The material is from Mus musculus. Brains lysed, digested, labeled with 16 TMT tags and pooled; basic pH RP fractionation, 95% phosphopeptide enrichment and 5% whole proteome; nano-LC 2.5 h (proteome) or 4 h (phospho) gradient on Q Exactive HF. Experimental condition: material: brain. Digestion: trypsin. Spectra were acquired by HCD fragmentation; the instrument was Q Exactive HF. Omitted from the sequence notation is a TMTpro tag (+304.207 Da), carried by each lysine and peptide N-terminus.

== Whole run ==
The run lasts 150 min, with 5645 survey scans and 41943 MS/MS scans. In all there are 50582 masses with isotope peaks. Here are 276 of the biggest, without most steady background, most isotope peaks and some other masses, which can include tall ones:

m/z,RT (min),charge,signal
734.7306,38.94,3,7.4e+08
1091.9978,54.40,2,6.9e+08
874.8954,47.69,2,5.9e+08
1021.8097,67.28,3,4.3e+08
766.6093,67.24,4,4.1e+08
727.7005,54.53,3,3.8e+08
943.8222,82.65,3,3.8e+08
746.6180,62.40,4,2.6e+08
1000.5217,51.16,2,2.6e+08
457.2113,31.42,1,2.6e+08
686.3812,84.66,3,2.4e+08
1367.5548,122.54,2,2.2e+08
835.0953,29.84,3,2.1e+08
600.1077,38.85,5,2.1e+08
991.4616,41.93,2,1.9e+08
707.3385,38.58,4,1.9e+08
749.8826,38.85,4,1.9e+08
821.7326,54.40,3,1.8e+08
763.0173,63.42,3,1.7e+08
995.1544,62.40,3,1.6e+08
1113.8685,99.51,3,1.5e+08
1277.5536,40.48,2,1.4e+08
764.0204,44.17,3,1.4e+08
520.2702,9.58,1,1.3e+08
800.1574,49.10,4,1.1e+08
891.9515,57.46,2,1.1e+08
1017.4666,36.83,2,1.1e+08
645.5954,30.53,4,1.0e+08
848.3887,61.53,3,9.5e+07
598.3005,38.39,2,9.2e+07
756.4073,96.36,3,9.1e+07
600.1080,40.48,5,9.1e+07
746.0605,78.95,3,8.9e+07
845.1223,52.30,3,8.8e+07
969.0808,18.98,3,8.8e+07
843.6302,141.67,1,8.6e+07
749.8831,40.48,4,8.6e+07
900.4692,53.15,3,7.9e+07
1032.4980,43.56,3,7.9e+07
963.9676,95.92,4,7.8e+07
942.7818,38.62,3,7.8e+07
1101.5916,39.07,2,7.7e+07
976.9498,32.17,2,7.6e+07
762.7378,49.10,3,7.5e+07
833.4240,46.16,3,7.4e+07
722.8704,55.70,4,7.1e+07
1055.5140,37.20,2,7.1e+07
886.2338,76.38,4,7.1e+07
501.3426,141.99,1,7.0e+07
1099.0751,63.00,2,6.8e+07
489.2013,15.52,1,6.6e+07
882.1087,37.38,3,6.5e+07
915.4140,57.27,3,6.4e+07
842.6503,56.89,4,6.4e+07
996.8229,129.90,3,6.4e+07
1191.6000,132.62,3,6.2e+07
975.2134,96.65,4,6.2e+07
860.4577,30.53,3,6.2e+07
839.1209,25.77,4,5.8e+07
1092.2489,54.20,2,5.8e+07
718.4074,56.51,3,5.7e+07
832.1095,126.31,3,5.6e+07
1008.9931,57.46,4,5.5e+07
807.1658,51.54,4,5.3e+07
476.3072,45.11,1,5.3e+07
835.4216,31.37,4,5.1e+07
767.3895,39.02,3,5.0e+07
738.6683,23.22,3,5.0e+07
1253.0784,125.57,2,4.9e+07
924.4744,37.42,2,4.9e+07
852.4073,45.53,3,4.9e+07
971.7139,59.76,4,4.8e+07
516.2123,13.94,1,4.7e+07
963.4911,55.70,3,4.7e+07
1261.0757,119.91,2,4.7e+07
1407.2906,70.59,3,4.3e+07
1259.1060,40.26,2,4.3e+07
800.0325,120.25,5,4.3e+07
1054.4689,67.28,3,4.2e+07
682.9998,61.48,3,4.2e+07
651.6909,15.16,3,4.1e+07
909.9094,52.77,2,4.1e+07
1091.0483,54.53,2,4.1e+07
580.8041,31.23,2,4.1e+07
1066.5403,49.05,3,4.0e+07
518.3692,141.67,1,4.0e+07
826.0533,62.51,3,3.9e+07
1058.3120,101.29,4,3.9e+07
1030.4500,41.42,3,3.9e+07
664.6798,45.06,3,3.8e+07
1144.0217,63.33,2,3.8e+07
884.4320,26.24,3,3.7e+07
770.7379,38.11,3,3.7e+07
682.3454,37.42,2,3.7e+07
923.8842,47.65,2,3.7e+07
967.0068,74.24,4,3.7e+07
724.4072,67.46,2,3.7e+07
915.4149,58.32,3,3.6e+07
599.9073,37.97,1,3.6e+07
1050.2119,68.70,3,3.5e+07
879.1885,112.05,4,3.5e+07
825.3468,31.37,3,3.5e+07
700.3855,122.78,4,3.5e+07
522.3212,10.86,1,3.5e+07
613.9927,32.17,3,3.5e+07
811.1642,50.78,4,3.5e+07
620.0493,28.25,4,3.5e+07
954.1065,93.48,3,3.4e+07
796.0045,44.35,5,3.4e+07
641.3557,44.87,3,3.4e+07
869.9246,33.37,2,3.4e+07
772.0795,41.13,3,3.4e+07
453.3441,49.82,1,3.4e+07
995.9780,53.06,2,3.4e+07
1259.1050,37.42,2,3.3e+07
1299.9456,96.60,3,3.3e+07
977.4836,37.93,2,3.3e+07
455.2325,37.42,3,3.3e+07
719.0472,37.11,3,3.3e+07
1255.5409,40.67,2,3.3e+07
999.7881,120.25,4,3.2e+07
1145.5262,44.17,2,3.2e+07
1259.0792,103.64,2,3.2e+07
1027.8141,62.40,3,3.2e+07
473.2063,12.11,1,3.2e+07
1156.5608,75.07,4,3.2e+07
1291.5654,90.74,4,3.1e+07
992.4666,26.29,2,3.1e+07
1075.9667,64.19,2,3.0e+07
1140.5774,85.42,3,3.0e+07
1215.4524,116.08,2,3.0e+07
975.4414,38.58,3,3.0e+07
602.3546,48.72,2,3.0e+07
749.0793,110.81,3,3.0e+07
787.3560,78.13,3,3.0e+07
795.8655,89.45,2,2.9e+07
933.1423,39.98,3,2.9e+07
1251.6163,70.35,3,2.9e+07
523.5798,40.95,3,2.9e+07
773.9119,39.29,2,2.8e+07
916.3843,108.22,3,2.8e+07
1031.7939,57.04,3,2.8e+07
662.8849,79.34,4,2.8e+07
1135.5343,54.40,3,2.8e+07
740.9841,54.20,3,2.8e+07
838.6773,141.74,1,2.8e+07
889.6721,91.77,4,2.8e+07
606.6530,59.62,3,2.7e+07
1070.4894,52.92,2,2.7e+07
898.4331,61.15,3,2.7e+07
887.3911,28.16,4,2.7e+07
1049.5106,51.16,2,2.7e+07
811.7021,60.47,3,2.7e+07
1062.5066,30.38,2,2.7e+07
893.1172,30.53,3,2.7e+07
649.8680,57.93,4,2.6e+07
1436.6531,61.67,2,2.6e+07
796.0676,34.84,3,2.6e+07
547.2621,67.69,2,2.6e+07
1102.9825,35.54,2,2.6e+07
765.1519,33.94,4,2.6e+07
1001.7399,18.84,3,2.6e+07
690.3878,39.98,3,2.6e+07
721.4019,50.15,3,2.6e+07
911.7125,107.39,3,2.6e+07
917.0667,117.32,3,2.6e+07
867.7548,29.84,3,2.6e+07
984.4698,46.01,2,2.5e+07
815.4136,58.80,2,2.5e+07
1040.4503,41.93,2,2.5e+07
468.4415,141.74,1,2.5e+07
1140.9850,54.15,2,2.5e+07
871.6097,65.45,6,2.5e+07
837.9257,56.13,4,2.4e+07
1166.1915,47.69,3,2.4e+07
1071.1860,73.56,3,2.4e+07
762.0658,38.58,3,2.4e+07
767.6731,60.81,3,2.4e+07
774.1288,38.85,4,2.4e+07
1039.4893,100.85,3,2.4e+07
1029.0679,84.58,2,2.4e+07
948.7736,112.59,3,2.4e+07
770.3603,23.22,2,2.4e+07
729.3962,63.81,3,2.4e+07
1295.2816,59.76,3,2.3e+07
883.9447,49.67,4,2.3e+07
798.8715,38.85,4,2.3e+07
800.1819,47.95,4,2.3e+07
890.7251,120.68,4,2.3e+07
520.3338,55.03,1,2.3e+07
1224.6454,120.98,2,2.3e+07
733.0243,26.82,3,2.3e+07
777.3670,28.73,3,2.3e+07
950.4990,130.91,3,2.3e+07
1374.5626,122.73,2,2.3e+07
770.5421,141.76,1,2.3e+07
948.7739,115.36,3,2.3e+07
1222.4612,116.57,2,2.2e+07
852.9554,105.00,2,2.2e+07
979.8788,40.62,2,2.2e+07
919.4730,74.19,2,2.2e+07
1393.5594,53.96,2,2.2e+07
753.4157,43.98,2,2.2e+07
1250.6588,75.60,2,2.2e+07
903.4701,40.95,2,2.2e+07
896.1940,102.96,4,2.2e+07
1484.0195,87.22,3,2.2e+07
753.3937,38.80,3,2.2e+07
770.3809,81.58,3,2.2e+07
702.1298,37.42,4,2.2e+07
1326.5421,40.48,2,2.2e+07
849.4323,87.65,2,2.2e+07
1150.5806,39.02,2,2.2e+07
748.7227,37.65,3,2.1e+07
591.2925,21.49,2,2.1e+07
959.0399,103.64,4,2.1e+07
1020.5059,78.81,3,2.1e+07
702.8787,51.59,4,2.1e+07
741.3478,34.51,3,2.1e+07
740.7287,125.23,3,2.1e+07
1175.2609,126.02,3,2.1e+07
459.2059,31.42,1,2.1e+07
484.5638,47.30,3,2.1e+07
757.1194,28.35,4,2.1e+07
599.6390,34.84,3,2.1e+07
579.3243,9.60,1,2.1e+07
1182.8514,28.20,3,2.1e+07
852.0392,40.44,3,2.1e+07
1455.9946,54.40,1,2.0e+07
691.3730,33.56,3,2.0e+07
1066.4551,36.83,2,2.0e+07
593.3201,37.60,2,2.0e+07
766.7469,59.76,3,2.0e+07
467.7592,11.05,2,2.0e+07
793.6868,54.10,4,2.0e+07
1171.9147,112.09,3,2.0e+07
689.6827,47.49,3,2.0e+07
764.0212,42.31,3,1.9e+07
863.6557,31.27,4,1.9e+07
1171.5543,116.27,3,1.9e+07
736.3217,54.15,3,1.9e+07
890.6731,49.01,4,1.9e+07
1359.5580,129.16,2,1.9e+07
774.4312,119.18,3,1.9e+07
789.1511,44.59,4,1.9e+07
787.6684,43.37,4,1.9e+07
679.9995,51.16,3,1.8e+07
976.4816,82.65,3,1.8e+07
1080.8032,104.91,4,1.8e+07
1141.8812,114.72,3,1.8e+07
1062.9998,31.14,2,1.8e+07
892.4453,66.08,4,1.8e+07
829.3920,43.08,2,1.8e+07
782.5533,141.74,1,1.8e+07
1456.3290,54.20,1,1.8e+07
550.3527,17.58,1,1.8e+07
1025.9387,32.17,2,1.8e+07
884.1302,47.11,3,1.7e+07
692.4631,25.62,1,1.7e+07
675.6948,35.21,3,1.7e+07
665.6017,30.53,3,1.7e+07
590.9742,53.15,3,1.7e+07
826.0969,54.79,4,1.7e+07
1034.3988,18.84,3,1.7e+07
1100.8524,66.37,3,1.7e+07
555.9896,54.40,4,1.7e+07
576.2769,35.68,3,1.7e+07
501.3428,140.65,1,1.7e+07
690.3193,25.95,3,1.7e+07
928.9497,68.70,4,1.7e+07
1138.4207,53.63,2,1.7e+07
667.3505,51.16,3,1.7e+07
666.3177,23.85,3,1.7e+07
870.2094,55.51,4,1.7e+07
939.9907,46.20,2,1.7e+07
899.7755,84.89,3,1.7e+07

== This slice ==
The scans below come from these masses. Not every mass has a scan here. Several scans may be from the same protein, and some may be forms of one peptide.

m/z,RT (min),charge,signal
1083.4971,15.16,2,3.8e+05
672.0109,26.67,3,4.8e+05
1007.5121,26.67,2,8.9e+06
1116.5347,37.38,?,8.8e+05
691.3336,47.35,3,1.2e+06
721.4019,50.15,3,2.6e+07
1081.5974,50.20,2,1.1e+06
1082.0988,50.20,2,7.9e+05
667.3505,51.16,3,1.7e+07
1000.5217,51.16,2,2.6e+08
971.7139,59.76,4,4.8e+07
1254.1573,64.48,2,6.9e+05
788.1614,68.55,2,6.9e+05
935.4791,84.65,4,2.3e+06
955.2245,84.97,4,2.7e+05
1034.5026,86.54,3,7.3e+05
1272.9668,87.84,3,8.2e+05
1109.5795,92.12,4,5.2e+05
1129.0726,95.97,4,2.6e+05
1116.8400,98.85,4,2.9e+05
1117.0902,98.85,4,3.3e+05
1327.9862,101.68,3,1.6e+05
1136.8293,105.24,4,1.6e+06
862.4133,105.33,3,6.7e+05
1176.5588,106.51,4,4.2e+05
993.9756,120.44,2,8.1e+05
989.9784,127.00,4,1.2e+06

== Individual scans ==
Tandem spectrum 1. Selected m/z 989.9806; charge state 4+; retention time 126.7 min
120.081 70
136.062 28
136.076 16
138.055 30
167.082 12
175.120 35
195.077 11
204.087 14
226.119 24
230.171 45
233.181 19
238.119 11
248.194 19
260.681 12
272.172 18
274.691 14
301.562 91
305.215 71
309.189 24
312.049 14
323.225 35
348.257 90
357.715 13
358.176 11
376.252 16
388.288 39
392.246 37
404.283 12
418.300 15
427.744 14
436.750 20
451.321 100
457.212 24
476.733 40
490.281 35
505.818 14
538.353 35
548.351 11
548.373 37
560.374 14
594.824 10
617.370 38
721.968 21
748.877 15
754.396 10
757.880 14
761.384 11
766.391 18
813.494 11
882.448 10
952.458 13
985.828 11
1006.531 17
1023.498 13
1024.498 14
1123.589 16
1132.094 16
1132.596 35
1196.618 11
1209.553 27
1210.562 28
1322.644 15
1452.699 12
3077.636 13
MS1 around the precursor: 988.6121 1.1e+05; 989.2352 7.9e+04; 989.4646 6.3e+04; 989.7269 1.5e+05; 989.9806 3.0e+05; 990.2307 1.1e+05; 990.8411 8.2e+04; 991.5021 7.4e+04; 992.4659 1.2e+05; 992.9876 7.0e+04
Ions assigned: 305.22: whole tag; 120.08: immonium F; 476.73: b6-H3PO4^2+; 617.37: b3-H3PO4; 392.25: b1; 490.28: y4; 175.12: y1; 1132.60: y16^2+ M+1; 1210.56: y10 M+1; 1209.55: y10; 309.19: b3-H3PO4^2+; 226.12: internal PAG; 766.39: y6; 1123.59: y16-NH3^2+; 1132.09: y16^2+; 1322.64: y11; 1024.50: y8 M+1; 357.72: b4-H3PO4^2+; 952.46: b6-H3PO4; 1023.50: y8; 358.18: b3^2+; 548.35: b2; 813.49: internal PPKW
ID: SRS(ph)PGT(ph)PAGEGSGSPPKWQIGEQEFEALMR selected as M+2 - 75%; alternatively SRS(ph)PGTPAGEGSGS(ph)PPKWQIGEQEFEALMR selected as M+2 - 10%
The fragments leave the site open.

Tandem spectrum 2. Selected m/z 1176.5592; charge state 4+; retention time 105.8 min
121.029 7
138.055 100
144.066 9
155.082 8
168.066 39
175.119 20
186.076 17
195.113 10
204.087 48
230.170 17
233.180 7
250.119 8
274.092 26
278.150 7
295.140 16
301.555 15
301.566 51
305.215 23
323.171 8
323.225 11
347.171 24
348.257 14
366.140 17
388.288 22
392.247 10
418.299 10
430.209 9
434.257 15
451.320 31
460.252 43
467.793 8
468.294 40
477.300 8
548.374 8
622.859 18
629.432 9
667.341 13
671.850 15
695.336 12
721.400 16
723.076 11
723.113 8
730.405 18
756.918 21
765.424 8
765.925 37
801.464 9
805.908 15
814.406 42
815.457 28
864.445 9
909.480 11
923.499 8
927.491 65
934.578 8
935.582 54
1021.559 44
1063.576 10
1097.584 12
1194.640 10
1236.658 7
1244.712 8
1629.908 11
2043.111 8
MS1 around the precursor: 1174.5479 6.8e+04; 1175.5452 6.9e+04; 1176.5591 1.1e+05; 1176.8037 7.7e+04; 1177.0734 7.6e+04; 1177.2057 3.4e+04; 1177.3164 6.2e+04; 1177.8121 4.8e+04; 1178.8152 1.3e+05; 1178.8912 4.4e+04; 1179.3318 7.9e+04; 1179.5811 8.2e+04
Ions assigned: 927.49: y8; 935.58: b3-H3PO4; 1021.56: y15^2+; 460.25: y4; 814.41: y7; 468.29: b3-H3PO4^2+; 765.93: b9-H3PO4^2+; 815.46: b10-H3PO4^2+; 305.22: whole tag; 175.12: y1; 622.86: b6-H3PO4^2+; 730.41: b8-H3PO4^2+; 434.26: b1; 805.91: b9-H2O^2+; 671.85: b6^2+; 909.48: y8-H2O; 1629.91: b10-H3PO4; 864.45: b10^2+; 629.43: internal PVK; 1244.71: b6-H3PO4; 923.50: y13^2+
ID: EKS(ph)PPDQSAVPNT(ph)PPS(ph)T(ph)PVKLEEDLPQEPTSR - 90%

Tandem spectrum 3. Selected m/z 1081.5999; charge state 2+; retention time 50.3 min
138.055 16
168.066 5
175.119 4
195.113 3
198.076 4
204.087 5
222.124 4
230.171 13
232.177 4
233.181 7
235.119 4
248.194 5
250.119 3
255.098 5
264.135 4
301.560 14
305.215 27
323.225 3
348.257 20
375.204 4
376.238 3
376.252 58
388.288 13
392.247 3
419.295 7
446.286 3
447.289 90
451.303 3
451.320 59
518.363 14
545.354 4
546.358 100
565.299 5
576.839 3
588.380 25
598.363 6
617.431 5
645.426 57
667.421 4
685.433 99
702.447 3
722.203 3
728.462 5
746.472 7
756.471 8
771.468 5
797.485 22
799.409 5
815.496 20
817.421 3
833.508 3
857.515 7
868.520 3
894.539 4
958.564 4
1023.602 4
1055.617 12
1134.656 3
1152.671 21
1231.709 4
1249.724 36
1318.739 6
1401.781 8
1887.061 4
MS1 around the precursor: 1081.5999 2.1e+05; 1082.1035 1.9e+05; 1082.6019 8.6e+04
Ions assigned: 546.36: b3; 685.43: y3; 447.29: b2; 451.32: y1; 376.25: b1; 645.43: b4; 1249.72: y9; 305.22: whole tag; 588.38: y2; 1152.67: y8; 348.26: a1; 815.50: b6-H3PO4; 518.36: a3; 1055.62: y7; 756.47: y4; 419.30: a2; 746.47: b5; 857.52: y5; 1318.74: y10-H3PO4; 728.46: b5-H2O; 617.43: a4; 565.30: internal PPPTTA; 1231.71: y9-H2O; 958.56: y6; 235.12: internal PH; 667.42: y3-H2O; 195.11: internal PP; 1134.66: y8-H2O; 576.84: y8^2+
ID: AAVVTS(ph)PPPTTAPHK - 99%

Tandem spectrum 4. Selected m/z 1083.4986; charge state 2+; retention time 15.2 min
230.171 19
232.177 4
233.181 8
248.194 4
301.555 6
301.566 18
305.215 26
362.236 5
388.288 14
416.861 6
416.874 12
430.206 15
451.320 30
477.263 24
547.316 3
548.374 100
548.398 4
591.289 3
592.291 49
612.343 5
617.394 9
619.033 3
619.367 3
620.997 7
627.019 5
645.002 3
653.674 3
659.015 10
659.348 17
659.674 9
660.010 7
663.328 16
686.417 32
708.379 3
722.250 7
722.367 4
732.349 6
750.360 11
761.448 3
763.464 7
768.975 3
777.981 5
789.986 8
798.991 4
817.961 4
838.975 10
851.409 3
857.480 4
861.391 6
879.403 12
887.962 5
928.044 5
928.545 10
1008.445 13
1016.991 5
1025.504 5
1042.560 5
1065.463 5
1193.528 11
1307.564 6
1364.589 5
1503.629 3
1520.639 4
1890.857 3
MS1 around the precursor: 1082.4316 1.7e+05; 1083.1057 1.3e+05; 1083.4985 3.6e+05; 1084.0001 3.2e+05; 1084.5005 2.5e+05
Ions assigned: 548.37: y2; 592.29: b3; 451.32: y1; 305.22: whole tag; 477.26: b2; 663.33: b4; 1008.45: b7; 879.40: b6; 750.36: b5; 1193.53: b9; 617.39: y3-H3PO4; 1307.56: b10; 861.39: b6-H2O; 732.35: b5-H2O; 1065.46: b8; 362.24: b1; 1364.59: b11; 722.37: a5; 1520.64: b13-H3PO4; 851.41: a6; 761.45: y5-H3PO4
ID: GDDASEEGQNGSS(ph)PK - 95%

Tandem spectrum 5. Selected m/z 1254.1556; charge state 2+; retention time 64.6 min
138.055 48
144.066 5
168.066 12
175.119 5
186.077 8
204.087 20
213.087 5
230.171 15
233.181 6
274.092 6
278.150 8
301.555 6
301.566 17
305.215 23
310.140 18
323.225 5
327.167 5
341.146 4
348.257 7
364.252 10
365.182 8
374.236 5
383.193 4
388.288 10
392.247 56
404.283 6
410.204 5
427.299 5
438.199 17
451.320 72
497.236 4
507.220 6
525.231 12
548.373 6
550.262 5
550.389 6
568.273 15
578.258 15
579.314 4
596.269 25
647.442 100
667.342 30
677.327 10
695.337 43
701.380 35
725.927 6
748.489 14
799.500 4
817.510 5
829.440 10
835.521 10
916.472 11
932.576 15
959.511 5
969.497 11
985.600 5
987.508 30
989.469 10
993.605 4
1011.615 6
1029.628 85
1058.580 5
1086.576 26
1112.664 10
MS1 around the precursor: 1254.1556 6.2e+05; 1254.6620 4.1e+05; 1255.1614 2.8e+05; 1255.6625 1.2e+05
Ions assigned: 647.44: y3; 1029.63: y7; 451.32: y1; 392.25: b1; 701.38: b4; 987.51: b7; 1086.58: b8; 596.27: internal PPDQSA; 305.22: whole tag; 310.14: internal PPD; 438.20: internal PPDQ; 932.58: y6; 748.49: y4; 525.23: internal PPDQS; 969.50: b7-H2O; 916.47: b6; 829.44: b5; 364.25: a1; 1112.66: y8-H3PO4; 835.52: y5; 1011.62: y7-H2O; 550.39: y2; 1058.58: a8; 817.51: y5-H2O; 213.09: internal PD; 959.51: a7; 579.31: internal PPSTPV; 383.19: internal PPST; 341.15: internal PDQ
ID: SPPDQSAVPNT(ph)PPSTPVK - 99%

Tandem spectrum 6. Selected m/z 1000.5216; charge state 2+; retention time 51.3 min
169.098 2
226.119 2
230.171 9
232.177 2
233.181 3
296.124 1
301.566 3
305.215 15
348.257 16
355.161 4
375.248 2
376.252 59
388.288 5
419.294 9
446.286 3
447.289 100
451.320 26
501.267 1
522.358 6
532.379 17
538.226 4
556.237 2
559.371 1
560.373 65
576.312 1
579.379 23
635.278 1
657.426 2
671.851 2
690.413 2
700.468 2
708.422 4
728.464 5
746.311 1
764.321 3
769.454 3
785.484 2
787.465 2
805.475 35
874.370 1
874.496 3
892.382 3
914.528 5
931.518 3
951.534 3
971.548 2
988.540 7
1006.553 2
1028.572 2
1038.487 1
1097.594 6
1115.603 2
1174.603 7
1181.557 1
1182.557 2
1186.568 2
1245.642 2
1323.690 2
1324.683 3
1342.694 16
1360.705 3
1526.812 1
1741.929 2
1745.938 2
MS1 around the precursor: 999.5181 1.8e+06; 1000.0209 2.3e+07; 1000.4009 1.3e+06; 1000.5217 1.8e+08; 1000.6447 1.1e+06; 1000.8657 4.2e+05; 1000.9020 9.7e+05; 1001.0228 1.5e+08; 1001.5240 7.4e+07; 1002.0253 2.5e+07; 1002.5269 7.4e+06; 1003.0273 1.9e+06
Ions assigned: 447.29: b2; 560.37: b3; 376.25: b1; 805.48: y5; 451.32: y1; 579.38: y3; 532.38: a3; 348.26: a1; 1342.69: y12-H3PO4; 305.22: whole tag; 419.29: a2; 988.54: y8-H3PO4; 1174.60: y10-H3PO4; 1097.59: b10-H3PO4; 522.36: y2; 728.46: b5; 914.53: b7; 355.16: internal PAGE; 708.42: y4; 874.50: y6-H3PO4; 931.52: y7-H3PO4; 951.53: parent-H3PO4^2+; 787.47: y5-H2O; 785.48: b6; 700.47: a5; 657.43: b4; 690.41: y4-H2O; 226.12: internal PAG; 1028.57: b9; 1245.64: y11-H3PO4; 671.85: y12-H3PO4^2+; 169.10: internal PA; 1323.69: b12-H3PO4; 971.55: b8; 1526.81: y14-H3PO4
ID: AALPAGEGGS(ph)PEGAK - 99%

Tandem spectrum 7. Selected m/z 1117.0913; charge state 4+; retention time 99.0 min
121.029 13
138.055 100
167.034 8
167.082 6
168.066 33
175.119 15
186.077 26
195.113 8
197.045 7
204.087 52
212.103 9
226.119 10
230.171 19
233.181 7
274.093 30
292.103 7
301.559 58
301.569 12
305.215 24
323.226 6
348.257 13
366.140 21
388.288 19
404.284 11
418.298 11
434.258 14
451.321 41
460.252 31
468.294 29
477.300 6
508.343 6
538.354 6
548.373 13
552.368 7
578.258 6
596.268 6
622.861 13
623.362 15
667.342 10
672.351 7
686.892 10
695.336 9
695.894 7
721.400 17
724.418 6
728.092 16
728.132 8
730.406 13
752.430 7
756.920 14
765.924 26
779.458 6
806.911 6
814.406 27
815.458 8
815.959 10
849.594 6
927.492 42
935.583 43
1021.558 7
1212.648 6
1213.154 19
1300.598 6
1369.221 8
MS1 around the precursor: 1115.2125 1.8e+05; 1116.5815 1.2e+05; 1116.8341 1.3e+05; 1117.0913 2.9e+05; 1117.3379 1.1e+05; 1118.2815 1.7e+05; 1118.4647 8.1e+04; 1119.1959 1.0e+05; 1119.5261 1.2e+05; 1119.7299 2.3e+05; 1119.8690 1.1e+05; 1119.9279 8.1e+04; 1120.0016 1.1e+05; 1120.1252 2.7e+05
Ions assigned: 935.58: b3-H3PO4; 927.49: y8; 460.25: y4; 468.29: b3-H3PO4^2+; 814.41: y7; 765.92: b9-H3PO4^2+; 305.22: whole tag; 1213.15: y19^2+ M+1; 175.12: y1; 623.36: b6-H3PO4^2+ M+1; 434.26: b1; 730.41: b8-H3PO4^2+; 622.86: b6-H3PO4^2+; 815.96: b10-H3PO4^2+ M+1; 686.89: b7-H3PO4^2+; 815.46: b10-H3PO4^2+; 1021.56: y15^2+; 1212.65: y19^2+; 1300.60: y11; 596.27: internal PPDQSA
ID: EKS(ph)PPDQSAVPNTPPSTPVKLEEDLPQEPTSR selected as M+2 - 90%

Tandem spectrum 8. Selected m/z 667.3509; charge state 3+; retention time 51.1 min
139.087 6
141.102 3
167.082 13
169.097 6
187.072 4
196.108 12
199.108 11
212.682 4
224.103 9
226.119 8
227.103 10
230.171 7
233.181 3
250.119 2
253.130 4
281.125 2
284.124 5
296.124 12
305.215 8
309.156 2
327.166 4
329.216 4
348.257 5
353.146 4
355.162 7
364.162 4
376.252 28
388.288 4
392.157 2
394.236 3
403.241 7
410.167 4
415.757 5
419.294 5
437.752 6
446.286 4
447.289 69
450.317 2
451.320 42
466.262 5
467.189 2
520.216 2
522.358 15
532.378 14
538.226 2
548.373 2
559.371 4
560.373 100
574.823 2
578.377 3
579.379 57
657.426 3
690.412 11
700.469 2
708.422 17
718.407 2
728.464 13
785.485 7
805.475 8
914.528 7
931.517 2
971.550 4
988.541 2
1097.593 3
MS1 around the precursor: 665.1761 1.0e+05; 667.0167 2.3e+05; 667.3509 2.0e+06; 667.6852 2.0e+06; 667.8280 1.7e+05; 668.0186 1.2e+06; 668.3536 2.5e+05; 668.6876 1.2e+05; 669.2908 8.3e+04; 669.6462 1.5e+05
The same neutral mass as scan 6, at another charge and at about the same time. The peaks in common include that scan's b6, b7, b8, y1, y2, y3, y4 and y5.
Ions assigned: 560.37: b3; 447.29: b2; 579.38: y3; 451.32: y1; 376.25: b1; 708.42: y4; 522.36: y2; 532.38: a3; 728.46: b5; 199.11: internal PE-CO; 690.41: y4-H2O; 227.10: internal PE; 226.12: internal PAG; 305.22: whole tag; 805.48: y5; 914.53: b7; 403.24: y5^2+; 355.16: internal PAGE; 785.49: b6; 169.10: internal PA; 437.75: y6-H3PO4^2+; 348.26: a1; 284.12: internal PEG; 419.29: a2; 466.26: y7-H3PO4^2+; 187.07: internal GE; 971.55: b8; 141.10: internal PA-CO; 1097.59: b10-H3PO4; 657.43: b4; 394.24: y5-H2O^2+; 700.47: a5; 931.52: y7-H3PO4; 988.54: y8-H3PO4
ID: AALPAGEGGS(ph)PEGAK - 99%

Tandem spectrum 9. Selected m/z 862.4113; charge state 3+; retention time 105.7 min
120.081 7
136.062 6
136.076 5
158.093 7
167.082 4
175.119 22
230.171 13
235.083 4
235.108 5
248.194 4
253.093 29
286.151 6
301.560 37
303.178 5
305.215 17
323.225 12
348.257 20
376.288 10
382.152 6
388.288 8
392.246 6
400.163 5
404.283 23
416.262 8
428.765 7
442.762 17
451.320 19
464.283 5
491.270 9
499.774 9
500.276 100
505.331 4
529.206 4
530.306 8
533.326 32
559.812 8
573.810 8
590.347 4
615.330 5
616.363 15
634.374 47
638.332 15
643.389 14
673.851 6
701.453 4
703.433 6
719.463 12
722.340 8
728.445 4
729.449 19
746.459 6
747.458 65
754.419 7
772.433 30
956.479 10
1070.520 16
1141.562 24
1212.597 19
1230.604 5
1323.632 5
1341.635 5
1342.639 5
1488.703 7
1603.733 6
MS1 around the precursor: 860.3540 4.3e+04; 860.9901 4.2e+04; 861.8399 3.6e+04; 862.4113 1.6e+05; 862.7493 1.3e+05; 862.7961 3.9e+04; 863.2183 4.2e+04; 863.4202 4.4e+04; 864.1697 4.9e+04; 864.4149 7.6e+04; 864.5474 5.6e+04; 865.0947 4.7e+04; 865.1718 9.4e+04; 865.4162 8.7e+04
Ions assigned: 500.28: b6^2+; 747.46: b4; 634.37: b3; 533.33: b2; 772.43: y6; 253.09: internal HD; 1141.56: y10-H3PO4; 404.28: b1; 175.12: y1; 1212.60: y11-H3PO4; 729.45: b4-H2O; 305.22: whole tag; 442.76: b5^2+; 1070.52: y9-H3PO4; 638.33: b8^2+; 616.36: b3-H2O; 643.39: y5; 719.46: a4; 376.29: a1; 956.48: y8-H3PO4; 491.27: b6-H2O^2+; 416.26: y3; 530.31: y4; 573.81: b7^2+; 1488.70: y13-H3PO4; 754.42: y6-H2O; 158.09: y1-NH3; 120.08: immonium F; 1603.73: y14-H3PO4; 286.15: y2-NH3; 673.85: b9^2+; 1342.64: y12-H3PO4 M+1; 303.18: y2; 1341.64: y12-H3PO4; 400.16: internal HDF; 529.21: internal HDFE; 505.33: a2
ID: VETLHDFEAANS(ph)DELNLQR - 99%

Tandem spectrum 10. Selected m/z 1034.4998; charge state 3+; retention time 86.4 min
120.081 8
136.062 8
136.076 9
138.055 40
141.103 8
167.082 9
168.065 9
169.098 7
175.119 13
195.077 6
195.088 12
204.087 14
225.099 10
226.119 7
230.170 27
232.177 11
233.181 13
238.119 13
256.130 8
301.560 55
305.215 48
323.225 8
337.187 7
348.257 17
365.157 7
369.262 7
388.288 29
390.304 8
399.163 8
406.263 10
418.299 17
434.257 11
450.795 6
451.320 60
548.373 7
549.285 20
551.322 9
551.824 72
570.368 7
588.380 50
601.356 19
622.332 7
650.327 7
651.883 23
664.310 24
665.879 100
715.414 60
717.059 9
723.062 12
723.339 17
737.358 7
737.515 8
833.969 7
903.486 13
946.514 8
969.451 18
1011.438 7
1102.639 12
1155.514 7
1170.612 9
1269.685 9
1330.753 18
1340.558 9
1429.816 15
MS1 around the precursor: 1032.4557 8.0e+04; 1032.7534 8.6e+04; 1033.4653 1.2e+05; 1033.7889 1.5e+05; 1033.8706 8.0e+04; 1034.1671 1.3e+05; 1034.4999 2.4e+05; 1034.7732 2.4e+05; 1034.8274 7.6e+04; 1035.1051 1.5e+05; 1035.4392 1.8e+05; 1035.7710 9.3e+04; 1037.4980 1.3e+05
Ions assigned: no ion series assigned
ID: unidentified

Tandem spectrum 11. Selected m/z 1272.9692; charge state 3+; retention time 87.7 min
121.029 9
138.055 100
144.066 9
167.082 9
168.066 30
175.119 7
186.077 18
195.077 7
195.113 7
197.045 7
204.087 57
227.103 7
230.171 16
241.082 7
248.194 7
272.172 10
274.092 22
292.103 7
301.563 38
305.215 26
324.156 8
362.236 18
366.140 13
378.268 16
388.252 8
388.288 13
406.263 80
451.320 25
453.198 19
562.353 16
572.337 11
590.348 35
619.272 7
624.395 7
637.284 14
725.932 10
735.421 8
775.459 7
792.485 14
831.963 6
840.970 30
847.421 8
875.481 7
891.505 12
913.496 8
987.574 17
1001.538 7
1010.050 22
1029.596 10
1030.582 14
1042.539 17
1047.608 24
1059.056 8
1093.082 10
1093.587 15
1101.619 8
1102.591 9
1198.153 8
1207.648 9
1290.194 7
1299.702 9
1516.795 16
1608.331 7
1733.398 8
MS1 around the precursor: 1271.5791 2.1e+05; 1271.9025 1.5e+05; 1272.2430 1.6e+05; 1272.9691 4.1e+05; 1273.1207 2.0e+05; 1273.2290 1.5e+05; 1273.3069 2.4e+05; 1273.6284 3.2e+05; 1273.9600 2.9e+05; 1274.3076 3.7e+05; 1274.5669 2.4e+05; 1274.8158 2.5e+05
Ions assigned: 406.26: b1; 590.35: b3; 840.97: y16^2+; 305.22: whole tag; 1047.61: y10; 1010.05: y20-H3PO4^2+; 453.20: internal PPEE; 1042.54: b7; 378.27: a1; 562.35: a3; 792.49: y7; 1030.58: y10-NH3; 637.28: internal PSPPEE; 572.34: b3-H2O; 1029.60: y10-H2O; 272.17: y2; 324.16: internal PPE; 913.50: b6; 735.42: y14^2+; 1101.62: y11-NH3; 175.12: y1; 775.46: y7-NH3; 875.48: y17-H3PO4^2+; 624.40: y5; 831.96: y16-H2O^2+
ID: TPSPPEEPSPLPS(ph)PTAS(ph)PNHTLAPASPAPVRPR - 45%; alternatively TPSPPEEPS(ph)PLPSPTAS(ph)PNHTLAPASPAPVRPR - 40%
The fragments leave the site open.

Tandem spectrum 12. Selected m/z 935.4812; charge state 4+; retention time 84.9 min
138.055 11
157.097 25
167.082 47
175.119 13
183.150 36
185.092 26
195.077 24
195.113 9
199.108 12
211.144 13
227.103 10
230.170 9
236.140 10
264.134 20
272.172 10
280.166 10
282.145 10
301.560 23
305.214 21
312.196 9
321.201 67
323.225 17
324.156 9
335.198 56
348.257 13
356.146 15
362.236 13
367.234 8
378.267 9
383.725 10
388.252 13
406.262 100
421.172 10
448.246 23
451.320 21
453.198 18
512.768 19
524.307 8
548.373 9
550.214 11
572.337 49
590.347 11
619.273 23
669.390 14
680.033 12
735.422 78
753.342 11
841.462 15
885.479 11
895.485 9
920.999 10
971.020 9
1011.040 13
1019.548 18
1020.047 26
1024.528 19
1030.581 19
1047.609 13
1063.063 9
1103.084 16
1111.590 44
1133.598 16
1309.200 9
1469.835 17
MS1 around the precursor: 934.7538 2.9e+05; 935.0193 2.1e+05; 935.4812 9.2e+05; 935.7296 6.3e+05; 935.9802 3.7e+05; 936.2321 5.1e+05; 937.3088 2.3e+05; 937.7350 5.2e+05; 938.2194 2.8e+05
Ions assigned: 406.26: b1; 735.42: y14^2+; 572.34: b3-H2O; 1111.59: y22^2+; 1020.05: y20^2+ M+1; 305.21: whole tag; 264.13: internal PSP-H2O; 1024.53: b7-H2O; 1030.58: y10-NH3; 1019.55: y20^2+; 453.20: internal PPEE; 1469.84: y14; 1103.08: y22-NH3^2+; 356.15: internal PEE; 841.46: y16^2+; 669.39: b4-H2O; 1047.61: y10; 175.12: y1; 1011.04: y20-NH3^2+; 680.03: y20^3+; 590.35: b3; 272.17: y2; 282.15: internal PSP; 378.27: a1; 1063.06: y21^2+; 895.49: b6-H2O; 324.16: internal PPE; 971.02: y19^2+; 524.31: y10^2+
ID: TPSPPEEPS(ph)PLPSPTASPN(deam)HTLAPASPAPVRPR selected as M+1 - 90%

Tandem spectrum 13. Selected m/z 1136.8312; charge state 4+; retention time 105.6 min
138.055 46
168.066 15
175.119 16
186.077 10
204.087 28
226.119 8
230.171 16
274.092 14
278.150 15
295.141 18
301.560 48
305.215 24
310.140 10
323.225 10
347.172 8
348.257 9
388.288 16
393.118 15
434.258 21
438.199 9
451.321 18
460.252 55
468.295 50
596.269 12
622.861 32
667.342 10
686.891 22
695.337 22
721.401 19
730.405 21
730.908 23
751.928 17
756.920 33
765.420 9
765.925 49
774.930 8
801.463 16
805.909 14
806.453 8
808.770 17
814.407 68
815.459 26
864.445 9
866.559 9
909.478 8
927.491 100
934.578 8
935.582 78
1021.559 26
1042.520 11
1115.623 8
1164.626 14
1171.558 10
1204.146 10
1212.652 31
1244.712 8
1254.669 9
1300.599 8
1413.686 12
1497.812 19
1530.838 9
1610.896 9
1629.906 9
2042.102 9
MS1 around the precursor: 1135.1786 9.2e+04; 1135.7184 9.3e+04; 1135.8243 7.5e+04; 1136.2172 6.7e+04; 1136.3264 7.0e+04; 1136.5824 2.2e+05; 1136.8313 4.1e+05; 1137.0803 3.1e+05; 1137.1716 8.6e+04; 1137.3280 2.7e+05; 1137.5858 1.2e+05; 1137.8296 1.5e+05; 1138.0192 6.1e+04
Ions assigned: 927.49: y8; 935.58: b3-H3PO4; 814.41: y7; 460.25: y4; 468.30: b3-H3PO4^2+; 765.93: b9-H3PO4^2+; 622.86: b6-H3PO4^2+; 1212.65: y19^2+; 1021.56: y15^2+; 815.46: b10-H3PO4^2+; 305.22: whole tag; 730.91: b8-H3PO4^2+ M+1; 686.89: b7-H3PO4^2+; 730.41: b8-H3PO4^2+; 434.26: b1; 808.77: y19^3+; 175.12: y1; 393.12: internal PNT(ph); 805.91: b9-H2O^2+; 596.27: internal PPDQSA; 1413.69: y12; 1042.52: y9; 1171.56: y10; 1204.15: y19-NH3^2+; 310.14: internal PPD; 1629.91: b10-H3PO4; 2042.10: y15; 864.45: b10^2+; 1530.84: b9-H3PO4; 438.20: internal PPDQ; 866.56: b2; 226.12: internal PQ; 1300.60: y11; 1244.71: b6-H3PO4; 909.48: y8-H2O
ID: EKS(ph)PPDQSAVPNT(ph)PPSTPVKLEEDLPQEPTSR selected as M+1 - 90%; alternatively EKS(ph)PPDQSAVPNTPPST(ph)PVKLEEDLPQEPTSR selected as M+1 - 5%
The fragments leave the site open.

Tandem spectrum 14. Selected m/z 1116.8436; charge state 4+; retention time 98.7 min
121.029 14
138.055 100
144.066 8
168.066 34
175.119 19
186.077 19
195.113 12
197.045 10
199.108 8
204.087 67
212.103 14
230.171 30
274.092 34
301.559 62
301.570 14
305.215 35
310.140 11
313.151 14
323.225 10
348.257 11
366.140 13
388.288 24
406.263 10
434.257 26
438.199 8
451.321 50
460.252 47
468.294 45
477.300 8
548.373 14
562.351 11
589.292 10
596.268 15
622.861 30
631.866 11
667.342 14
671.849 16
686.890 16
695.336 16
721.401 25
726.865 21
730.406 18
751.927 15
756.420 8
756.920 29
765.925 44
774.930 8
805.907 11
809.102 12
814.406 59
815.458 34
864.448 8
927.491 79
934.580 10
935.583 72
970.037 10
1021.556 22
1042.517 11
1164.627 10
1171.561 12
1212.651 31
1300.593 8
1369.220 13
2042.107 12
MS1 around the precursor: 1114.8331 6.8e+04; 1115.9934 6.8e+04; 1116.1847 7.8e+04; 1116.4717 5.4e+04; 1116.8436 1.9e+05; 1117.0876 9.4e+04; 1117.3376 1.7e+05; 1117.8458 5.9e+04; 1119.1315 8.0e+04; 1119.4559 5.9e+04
Ions assigned: 927.49: y8; 935.58: b3-H3PO4; 814.41: y7; 460.25: y4; 468.29: b3-H3PO4^2+; 765.93: b9-H3PO4^2+; 305.22: whole tag; 815.46: b10-H3PO4^2+; 1212.65: y19^2+; 622.86: b6-H3PO4^2+; 434.26: b1; 1021.56: y15^2+; 175.12: y1; 730.41: b8-H3PO4^2+; 686.89: b7-H3PO4^2+; 671.85: b6^2+; 596.27: internal PPDQSA; 313.15: internal PNT; 212.10: internal PN; 1171.56: y10; 195.11: internal PP; 2042.11: y15; 805.91: b9-H2O^2+; 310.14: internal PPD; 1042.52: y9; 406.26: a1; 589.29: y5; 1300.59: y11; 438.20: internal PPDQ; 199.11: internal TP; 864.45: b10^2+
ID: EKS(ph)PPDQSAVPNTPPSTPVKLEEDLPQEPTSR selected as M+1 - 70%; alternatively EKS(ph)PPDQSAVPN(deam)TPPSTPVKLEEDLPQEPTSR - 25%
The extra dalton could be deamidation or an isotope peak.

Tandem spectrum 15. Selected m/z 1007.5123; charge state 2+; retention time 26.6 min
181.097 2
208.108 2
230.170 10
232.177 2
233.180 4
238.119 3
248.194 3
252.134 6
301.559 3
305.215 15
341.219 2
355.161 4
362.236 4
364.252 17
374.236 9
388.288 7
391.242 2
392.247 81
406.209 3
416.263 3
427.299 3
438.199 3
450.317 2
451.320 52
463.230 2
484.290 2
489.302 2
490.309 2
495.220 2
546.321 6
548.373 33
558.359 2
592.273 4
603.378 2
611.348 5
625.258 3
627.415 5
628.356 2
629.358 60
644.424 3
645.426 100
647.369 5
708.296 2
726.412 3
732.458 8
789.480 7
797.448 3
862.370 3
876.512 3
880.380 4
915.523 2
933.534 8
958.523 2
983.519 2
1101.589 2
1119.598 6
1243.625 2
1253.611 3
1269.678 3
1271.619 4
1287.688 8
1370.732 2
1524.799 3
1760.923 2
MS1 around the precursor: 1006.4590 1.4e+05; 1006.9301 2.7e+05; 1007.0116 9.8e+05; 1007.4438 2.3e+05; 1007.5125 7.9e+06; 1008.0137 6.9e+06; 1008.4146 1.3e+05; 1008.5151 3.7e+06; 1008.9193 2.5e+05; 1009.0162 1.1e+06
Ions assigned: 645.43: y3; 392.25: b1; 629.36: b4-H3PO4; 451.32: y1; 548.37: y2; 364.25: a1; 305.22: whole tag; 732.46: y4; 1287.69: y11; 933.53: y7; 789.48: y5; 546.32: b3; 1119.60: y9; 627.42: y3-H2O; 355.16: internal PAGE; 1271.62: b12-H3PO4; 876.51: y6; 1269.68: y11-H2O; 797.45: b6-H3PO4; 1524.80: y14-H3PO4; 726.41: b5-H3PO4; 1370.73: y12-H3PO4; 958.52: parent-H3PO4^2+; 983.52: b8-H3PO4; 915.52: y7-H2O; 1101.59: y9-H2O; 489.30: b2
ID: SPGT(ph)PAGEGSGSPPK - 99%

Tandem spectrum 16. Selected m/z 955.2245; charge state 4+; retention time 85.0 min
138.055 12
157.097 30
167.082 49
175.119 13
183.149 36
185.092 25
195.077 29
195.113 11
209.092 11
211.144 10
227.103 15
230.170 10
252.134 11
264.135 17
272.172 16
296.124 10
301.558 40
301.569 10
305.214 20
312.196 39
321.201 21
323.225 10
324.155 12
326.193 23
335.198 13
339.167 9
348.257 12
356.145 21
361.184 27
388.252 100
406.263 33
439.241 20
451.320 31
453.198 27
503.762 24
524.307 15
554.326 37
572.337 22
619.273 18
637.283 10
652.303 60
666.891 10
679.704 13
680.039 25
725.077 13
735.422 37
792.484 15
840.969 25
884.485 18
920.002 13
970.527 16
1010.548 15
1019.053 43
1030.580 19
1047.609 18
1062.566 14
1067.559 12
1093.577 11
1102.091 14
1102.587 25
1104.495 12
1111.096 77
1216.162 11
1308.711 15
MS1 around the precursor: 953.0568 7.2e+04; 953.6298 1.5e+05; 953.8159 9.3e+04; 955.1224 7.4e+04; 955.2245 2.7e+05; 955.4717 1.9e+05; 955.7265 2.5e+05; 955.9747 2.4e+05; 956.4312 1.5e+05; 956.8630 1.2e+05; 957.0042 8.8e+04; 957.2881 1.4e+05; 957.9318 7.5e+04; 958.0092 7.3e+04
Ions assigned: 1111.10: y22^2+; 652.30: b3-H3PO4; 1019.05: y20^2+; 735.42: y14^2+; 453.20: internal PPEE; 1102.59: y22-NH3^2+; 840.97: y16^2+; 680.04: y20^3+ M+1; 356.15: internal PEE; 305.21: whole tag; 1030.58: y10-NH3; 884.49: y17^2+; 1047.61: y10; 272.17: y2; 970.53: y19^2+; 524.31: y10^2+; 792.48: y7; 1010.55: y20-NH3^2+; 1102.09: y22-H2O^2+; 1062.57: y21^2+; 175.12: y1; 679.70: y20^3+; 920.00: y18^2+; 1104.50: b7-H3PO4; 324.16: internal PPE; 1216.16: y24^2+; 666.89: y13^2+; 637.28: internal PPEEPS
ID: T(ph)PS(ph)PPEEPSPLPSPTASPNHTLAPASPAPVRPR selected as M+1 - 60%; alternatively T(ph)PSPPEEPS(ph)PLPSPTASPNHTLAPASPAPVRPR selected as M+1 - 20%; alternatively TPS(ph)PPEEPS(ph)PLPSPTASPNHTLAPASPAPVRPR selected as M+1 - 15%
The fragments leave the site open.

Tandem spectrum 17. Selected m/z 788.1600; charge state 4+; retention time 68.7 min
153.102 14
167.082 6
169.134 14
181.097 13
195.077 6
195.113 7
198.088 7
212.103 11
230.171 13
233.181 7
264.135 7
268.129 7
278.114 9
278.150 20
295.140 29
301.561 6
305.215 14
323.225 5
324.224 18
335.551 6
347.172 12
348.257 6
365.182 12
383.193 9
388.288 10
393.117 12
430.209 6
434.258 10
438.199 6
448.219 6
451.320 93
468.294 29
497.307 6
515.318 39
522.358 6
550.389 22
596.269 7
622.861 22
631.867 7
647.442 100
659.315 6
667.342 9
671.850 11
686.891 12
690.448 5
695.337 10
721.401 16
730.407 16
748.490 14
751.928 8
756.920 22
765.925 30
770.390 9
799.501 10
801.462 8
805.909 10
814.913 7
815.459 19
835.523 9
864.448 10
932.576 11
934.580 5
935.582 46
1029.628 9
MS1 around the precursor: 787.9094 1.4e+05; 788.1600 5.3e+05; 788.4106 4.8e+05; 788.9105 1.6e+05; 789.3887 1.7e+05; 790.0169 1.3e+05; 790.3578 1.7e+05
Ions assigned: 647.44: y3; 451.32: y1; 935.58: b3-H3PO4; 515.32: y7^2+; 765.93: b9-H3PO4^2+; 468.29: b3-H3PO4^2+; 622.86: b6-H3PO4^2+; 550.39: y2; 815.46: b10-H3PO4^2+; 324.22: y3^2+; 730.41: b8-H3PO4^2+; 305.22: whole tag; 748.49: y4; 686.89: b7-H3PO4^2+; 393.12: internal PNT(ph); 932.58: y6; 212.10: internal PN; 671.85: b6^2+; 434.26: b1; 864.45: b10^2+; 805.91: b9-H2O^2+; 835.52: y5; 383.19: internal PPST; 770.39: b8-H2O^2+; 1029.63: y7; 195.11: internal PP; 814.91: b9^2+; 596.27: internal PPDQSA; 438.20: internal PPDQ
ID: EKS(ph)PPDQSAVPNT(ph)PPSTPVK selected as M+1 - 99%

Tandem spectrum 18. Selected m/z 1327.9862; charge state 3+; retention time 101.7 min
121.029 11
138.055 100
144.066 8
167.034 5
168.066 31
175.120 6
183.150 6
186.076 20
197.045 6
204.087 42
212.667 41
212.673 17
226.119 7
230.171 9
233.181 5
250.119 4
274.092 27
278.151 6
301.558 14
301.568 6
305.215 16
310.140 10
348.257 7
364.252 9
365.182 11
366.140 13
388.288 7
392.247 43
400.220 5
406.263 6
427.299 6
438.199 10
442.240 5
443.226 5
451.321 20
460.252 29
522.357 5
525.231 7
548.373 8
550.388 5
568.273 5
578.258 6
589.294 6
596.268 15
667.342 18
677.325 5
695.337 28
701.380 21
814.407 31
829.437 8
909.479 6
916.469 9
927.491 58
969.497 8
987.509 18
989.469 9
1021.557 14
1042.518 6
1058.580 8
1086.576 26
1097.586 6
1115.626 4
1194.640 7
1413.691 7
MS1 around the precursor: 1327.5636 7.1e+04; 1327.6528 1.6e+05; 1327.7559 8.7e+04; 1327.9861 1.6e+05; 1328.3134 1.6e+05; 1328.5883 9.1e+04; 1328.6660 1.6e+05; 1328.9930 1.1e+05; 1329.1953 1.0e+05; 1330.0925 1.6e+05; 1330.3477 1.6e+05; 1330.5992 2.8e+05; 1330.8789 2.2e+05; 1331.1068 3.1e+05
Relative to scan 2, the neutral mass is about 721.27 Da lighter. Recurring here: scan 2's y1, y4, y7, y8 and y15^2+.
Ions assigned: 927.49: y8; 392.25: b1; 814.41: y7; 460.25: y4; 1086.58: b8; 701.38: b4; 987.51: b7; 305.22: whole tag; 596.27: internal PPDQSA; 1021.56: y15^2+; 438.20: internal PPDQ; 310.14: internal PPD; 364.25: a1; 916.47: b6; 1058.58: a8; 969.50: b7-H2O; 829.44: b5; 525.23: internal PPDQS; 1413.69: y12; 175.12: y1; 1042.52: y9; 909.48: y8-H2O; 589.29: y5; 442.24: y4-H2O; 443.23: y4-NH3
ID: SPPDQSAVPNT(ph)PPST(ph)PVKLEEDLPQEPTSR - 50%; alternatively SPPDQSAVPNT(ph)PPS(ph)TPVKLEEDLPQEPTSR - 25%; alternatively SPPDQSAVPNTPPS(ph)T(ph)PVKLEEDLPQEPTSR - 15%
The fragments leave the site open.

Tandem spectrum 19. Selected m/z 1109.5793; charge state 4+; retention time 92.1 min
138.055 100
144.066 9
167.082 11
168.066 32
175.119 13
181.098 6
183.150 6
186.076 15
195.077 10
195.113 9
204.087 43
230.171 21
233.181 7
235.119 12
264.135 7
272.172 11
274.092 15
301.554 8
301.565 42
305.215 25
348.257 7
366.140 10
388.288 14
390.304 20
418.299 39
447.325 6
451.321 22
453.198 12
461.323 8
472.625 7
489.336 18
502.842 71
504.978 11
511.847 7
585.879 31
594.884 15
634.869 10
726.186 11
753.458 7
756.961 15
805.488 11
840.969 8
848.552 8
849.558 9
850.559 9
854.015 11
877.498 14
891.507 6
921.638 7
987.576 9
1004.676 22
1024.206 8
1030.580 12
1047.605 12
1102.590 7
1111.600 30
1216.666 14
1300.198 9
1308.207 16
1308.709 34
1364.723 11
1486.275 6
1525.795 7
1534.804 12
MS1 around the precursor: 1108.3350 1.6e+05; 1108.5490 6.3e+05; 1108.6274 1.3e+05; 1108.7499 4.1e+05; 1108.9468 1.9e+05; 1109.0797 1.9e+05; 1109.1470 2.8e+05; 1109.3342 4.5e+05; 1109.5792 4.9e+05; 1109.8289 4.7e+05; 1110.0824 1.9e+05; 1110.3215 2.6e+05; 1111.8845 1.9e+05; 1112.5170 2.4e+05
Ions assigned: 502.84: b4-H3PO4^2+; 418.30: b1; 1308.71: y26^2+ M+1; 305.22: whole tag; 1004.68: b4-H3PO4; 390.30: a1; 489.34: b2; 1308.21: y26^2+; 175.12: y1; 1047.61: y10; 453.20: internal PPEE; 1030.58: y10-NH3; 272.17: y2; 634.87: b6-H3PO4^2+; 461.32: b3^2+; 840.97: y16^2+; 1525.80: y30-NH3^2+; 921.64: b3; 1102.59: y22-NH3^2+
ID: IAKT(ph)PS(ph)PPEEPSPLPSPTASPNHTLAPASPAPVRPR selected as M+2 - 35%; alternatively IAKT(ph)PS(ph)PPEEPSPLPSPTASPN(deam)HTLAPASPAPVRPR selected as M+1 - 20%; alternatively IAKT(ph)PSPPEEPSPLPSPTAS(ph)PNHTLAPASPAPVRPR selected as M+2 - 5%; alternatively IAKTPS(ph)PPEEPSPLPSPTAS(ph)PNHTLAPASPAPVRPR selected as M+2 - 5%

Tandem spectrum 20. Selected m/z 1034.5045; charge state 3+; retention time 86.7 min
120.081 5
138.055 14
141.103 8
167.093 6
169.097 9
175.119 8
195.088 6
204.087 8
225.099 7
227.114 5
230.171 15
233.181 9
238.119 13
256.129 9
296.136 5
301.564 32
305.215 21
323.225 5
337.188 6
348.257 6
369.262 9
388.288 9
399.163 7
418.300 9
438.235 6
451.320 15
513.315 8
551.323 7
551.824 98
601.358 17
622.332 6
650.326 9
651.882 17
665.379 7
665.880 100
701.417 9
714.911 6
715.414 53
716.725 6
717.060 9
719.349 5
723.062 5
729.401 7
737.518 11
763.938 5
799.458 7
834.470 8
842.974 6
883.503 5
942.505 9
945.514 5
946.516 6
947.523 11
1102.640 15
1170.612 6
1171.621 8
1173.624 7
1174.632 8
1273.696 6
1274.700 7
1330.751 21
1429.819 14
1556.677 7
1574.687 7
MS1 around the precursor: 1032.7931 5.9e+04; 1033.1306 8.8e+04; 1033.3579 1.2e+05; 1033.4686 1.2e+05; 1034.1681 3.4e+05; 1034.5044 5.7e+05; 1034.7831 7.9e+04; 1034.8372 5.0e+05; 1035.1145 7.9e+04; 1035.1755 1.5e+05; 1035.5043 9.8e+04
Ions assigned: 665.88: b6^2+; 551.82: b4^2+; 715.41: b7^2+; 1330.75: b6; 305.22: whole tag; 601.36: b5^2+; 1102.64: b4; 1429.82: b7; 238.12: internal PAS-H2O; 737.52: b1; 369.26: b1^2+; 256.13: internal PAS; 169.10: internal PA; 141.10: internal PA-CO; 225.10: internal HS; 799.46: b9^2+; 1574.69: y17-H3PO4; 167.09: internal GH-CO; 195.09: internal GH; 842.97: b10^2+; 883.50: b11-H2O^2+; 763.94: b8^2+; 296.14: internal TGH; 120.08: immonium F
ID: KYSDVEVPASVTGHSFAS(ph)DGDSGT - 20%; alternatively KYSDVEVPASVTGHS(ph)FASDGDSGT - 20%; alternatively KYSDVEVPASVTGHSFASDGDS(ph)GT - 15%; alternatively KYSDVEVPASVT(ph)GHSFASDGDSGT - 10%
The fragments leave the site open.

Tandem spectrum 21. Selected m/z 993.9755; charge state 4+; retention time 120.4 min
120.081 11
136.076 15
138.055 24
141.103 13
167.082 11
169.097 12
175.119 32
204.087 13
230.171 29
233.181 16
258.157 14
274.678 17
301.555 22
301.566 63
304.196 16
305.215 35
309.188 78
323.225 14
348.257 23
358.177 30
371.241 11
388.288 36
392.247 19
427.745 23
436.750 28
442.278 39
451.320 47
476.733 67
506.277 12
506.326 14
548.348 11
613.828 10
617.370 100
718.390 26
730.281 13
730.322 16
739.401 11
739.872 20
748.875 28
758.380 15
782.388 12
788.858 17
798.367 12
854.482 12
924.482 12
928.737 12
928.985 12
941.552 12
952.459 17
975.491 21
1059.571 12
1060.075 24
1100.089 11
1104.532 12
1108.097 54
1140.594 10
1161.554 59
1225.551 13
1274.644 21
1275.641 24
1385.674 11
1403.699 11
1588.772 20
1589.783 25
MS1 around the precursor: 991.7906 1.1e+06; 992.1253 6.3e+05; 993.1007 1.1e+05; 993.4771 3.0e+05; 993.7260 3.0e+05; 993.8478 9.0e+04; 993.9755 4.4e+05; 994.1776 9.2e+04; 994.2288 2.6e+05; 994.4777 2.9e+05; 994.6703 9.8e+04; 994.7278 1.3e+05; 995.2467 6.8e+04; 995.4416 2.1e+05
Ions assigned: 617.37: b3-H3PO4; 309.19: b3-H3PO4^2+; 476.73: b6-H2O^2+; 1161.55: y10-CH4SO; 442.28: y4-CH4SO; 305.22: whole tag; 175.12: y1; 358.18: b3^2+; 436.75: b6-H3PO4^2+; 718.39: y6-CH4SO; 1589.78: y13-CH4SO M+1; 1275.64: y11-CH4SO M+1; 1274.64: y11-CH4SO; 975.49: y8-CH4SO; 1588.77: y13-CH4SO; 392.25: b1; 952.46: b6-H2O; 274.68: b2^2+; 258.16: y2-CH4SO; 1225.55: y10; 941.55: internal PPKWQ; 506.28: y4; 782.39: y6; 1104.53: y9-CH4SO; 371.24: y3-CH4SO; 548.35: b2; 120.08: immonium F; 1403.70: y23-H3PO4^2+; 613.83: b10-H3PO4^2+
ID: SRS(ph)PGTPAGEGSGS(ph)PPKWQIGEQEFEALM(ox)R selected as M+2 - 55%; alternatively SRS(ph)PGT(ph)PAGEGSGSPPKWQIGEQEFEALM(ox)R selected as M+2 - 20%; alternatively SRS(ph)PGTPAGEGS(ph)GSPPKWQIGEQEFEALM(ox)R selected as M+2 - 15%
The fragments leave the site open.

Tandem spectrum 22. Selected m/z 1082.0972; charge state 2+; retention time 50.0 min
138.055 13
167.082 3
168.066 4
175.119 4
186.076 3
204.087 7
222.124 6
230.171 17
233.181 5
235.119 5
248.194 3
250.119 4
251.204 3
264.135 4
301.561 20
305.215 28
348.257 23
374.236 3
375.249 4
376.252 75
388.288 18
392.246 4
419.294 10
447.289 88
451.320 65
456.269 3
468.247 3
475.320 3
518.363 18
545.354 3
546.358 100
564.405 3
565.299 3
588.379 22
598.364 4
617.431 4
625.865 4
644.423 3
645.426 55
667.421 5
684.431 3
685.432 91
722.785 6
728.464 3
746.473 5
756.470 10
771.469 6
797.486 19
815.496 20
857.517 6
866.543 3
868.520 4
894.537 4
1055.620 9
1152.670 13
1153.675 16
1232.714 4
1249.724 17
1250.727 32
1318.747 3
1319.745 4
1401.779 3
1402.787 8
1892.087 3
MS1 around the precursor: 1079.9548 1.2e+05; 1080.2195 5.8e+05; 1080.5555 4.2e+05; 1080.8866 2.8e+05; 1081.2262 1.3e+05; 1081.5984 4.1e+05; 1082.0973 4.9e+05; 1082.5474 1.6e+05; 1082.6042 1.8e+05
Ions assigned: 546.36: b3; 685.43: y3; 447.29: b2; 376.25: b1; 451.32: y1; 645.43: b4; 1250.73: y9 M+1; 305.22: whole tag; 348.26: a1; 588.38: y2; 815.50: b6-H3PO4; 518.36: a3; 1249.72: y9; 1153.68: y8 M+1; 1152.67: y8; 419.29: a2; 756.47: y4; 1055.62: y7; 857.52: y5; 235.12: internal PH; 746.47: b5; 667.42: y3-H2O; 1319.75: y10-H3PO4 M+1; 617.43: a4; 728.46: b5-H2O; 565.30: internal PPPTTA; 1318.75: y10-H3PO4; 468.25: internal PPTTA
ID: AAVVTS(ph)PPPTTAPHK selected as M+1 - 99%

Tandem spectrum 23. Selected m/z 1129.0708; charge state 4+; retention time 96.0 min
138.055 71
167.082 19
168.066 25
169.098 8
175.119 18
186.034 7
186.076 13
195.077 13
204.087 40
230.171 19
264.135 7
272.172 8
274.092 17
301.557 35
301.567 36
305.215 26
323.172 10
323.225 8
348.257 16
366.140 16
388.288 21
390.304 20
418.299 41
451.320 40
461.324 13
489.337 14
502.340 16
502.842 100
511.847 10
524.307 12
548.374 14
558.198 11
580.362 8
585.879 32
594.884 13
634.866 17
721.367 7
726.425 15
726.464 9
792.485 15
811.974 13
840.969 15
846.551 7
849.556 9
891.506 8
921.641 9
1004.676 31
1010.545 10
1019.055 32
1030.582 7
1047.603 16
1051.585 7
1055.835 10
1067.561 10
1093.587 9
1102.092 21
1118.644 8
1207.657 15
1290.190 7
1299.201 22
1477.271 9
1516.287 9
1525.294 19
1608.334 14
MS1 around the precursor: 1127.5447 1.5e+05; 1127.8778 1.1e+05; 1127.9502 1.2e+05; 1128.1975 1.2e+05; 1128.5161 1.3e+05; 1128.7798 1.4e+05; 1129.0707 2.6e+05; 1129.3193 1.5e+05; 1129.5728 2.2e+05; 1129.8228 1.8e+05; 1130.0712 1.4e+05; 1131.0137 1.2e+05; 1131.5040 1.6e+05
Ions assigned: 502.84: b4-H3PO4^2+; 418.30: b1; 1019.06: y20^2+; 1004.68: b4-H3PO4; 305.22: whole tag; 1299.20: y26-H3PO4^2+; 1102.09: y22-H3PO4^2+; 390.30: a1; 1525.29: y30-H3PO4^2+; 175.12: y1; 634.87: b6-H3PO4^2+; 1047.60: y10; 840.97: y16^2+; 792.49: y7; 489.34: b2; 461.32: b3^2+; 524.31: y10^2+; 1010.55: y20-NH3^2+; 921.64: b3; 1118.64: y11; 272.17: y2; 169.10: internal AP; 1030.58: y10-NH3
ID: IAKT(ph)PS(ph)PPEEPSPLPS(ph)PTASPNHTLAPASPAPVRPR - 65%; alternatively IAKT(ph)PS(ph)PPEEPSPLPSPTAS(ph)PNHTLAPASPAPVRPR - 10%; alternatively IAKT(ph)PS(ph)PPEEPS(ph)PLPSPTASPNHTLAPASPAPVRPR - 5%
The fragments leave the site open.

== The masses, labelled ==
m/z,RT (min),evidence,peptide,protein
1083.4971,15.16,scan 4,GDDASEEGQNGSS(ph)PK,Add1
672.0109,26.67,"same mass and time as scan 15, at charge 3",SPGT(ph)PAGEGSGSPPK,Add1
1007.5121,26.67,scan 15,SPGT(ph)PAGEGSGSPPK,Add1
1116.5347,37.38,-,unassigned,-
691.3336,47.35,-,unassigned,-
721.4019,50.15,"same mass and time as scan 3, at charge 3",AAVVTS(ph)PPPTTAPHK,Add1
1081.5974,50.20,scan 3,AAVVTS(ph)PPPTTAPHK,Add1
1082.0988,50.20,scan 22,AAVVTS(ph)PPPTTAPHK selected as M+1,Add1
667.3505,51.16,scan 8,AALPAGEGGS(ph)PEGAK,Amph
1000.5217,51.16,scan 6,AALPAGEGGS(ph)PEGAK,Amph
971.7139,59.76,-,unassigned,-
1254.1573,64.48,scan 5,SPPDQSAVPNT(ph)PPSTPVK,Add1
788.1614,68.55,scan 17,EKS(ph)PPDQSAVPNT(ph)PPSTPVK selected as M+1,Add1
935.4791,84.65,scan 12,TPSPPEEPS(ph)PLPSPTASPN(deam)HTLAPASPAPVRPR selected as M+1,Amph
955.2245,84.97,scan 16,T(ph)PS(ph)PPEEPSPLPSPTASPNHTLAPASPAPVRPR selected as M+1 (site uncertain),Amph
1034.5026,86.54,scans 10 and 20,KYSDVEVPASVTGHSFAS(ph)DGDSGT (only a guess),"Add1, if the peptide is right"
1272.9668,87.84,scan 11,TPSPPEEPSPLPS(ph)PTAS(ph)PNHTLAPASPAPVRPR (site uncertain),Amph
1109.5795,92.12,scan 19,IAKT(ph)PS(ph)PPEEPSPLPSPTASPNHTLAPASPAPVRPR selected as M+2 (only a guess),"Amph, if the peptide is right"
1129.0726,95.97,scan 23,IAKT(ph)PS(ph)PPEEPSPLPS(ph)PTASPNHTLAPASPAPVRPR (uncertain),"Amph, if the peptide is right"
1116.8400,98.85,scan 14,EKS(ph)PPDQSAVPNTPPSTPVKLEEDLPQEPTSR selected as M+1 (uncertain),Add1
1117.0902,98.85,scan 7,EKS(ph)PPDQSAVPNTPPSTPVKLEEDLPQEPTSR selected as M+2,Add1
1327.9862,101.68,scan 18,SPPDQSAVPNT(ph)PPST(ph)PVKLEEDLPQEPTSR (site uncertain),Add1
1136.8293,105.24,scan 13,EKS(ph)PPDQSAVPNT(ph)PPSTPVKLEEDLPQEPTSR selected as M+1 (site uncertain),Add1
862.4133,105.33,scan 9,VETLHDFEAANS(ph)DELNLQR,Amph
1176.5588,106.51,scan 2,EKS(ph)PPDQSAVPNT(ph)PPS(ph)T(ph)PVKLEEDLPQEPTSR,Add1
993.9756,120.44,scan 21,SRS(ph)PGTPAGEGSGS(ph)PPKWQIGEQEFEALM(ox)R selected as M+2 (site uncertain),Add1
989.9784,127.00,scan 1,SRS(ph)PGT(ph)PAGEGSGSPPKWQIGEQEFEALMR selected as M+2 (site uncertain),Add1

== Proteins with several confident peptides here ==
- Scans 1, 2, 3, 4, 5, 7, 13, 14, 15, 17, 18, 21 and 22: 8 peptides of Alpha-adducin (Add1, Q9QYC0). These scans cover residues 7-21, 353-382, 453-467 and 598-629 of its 735 residues. Scan 20 may belong here too.
- Scans 6, 8, 9, 11, 12 and 16: 3 peptides of Amphiphysin (Amph, Q7TQF7). These scans cover residues 260-292, 491-505 and 618-636 of its 686 residues. Scans 19 and 23 may belong here too.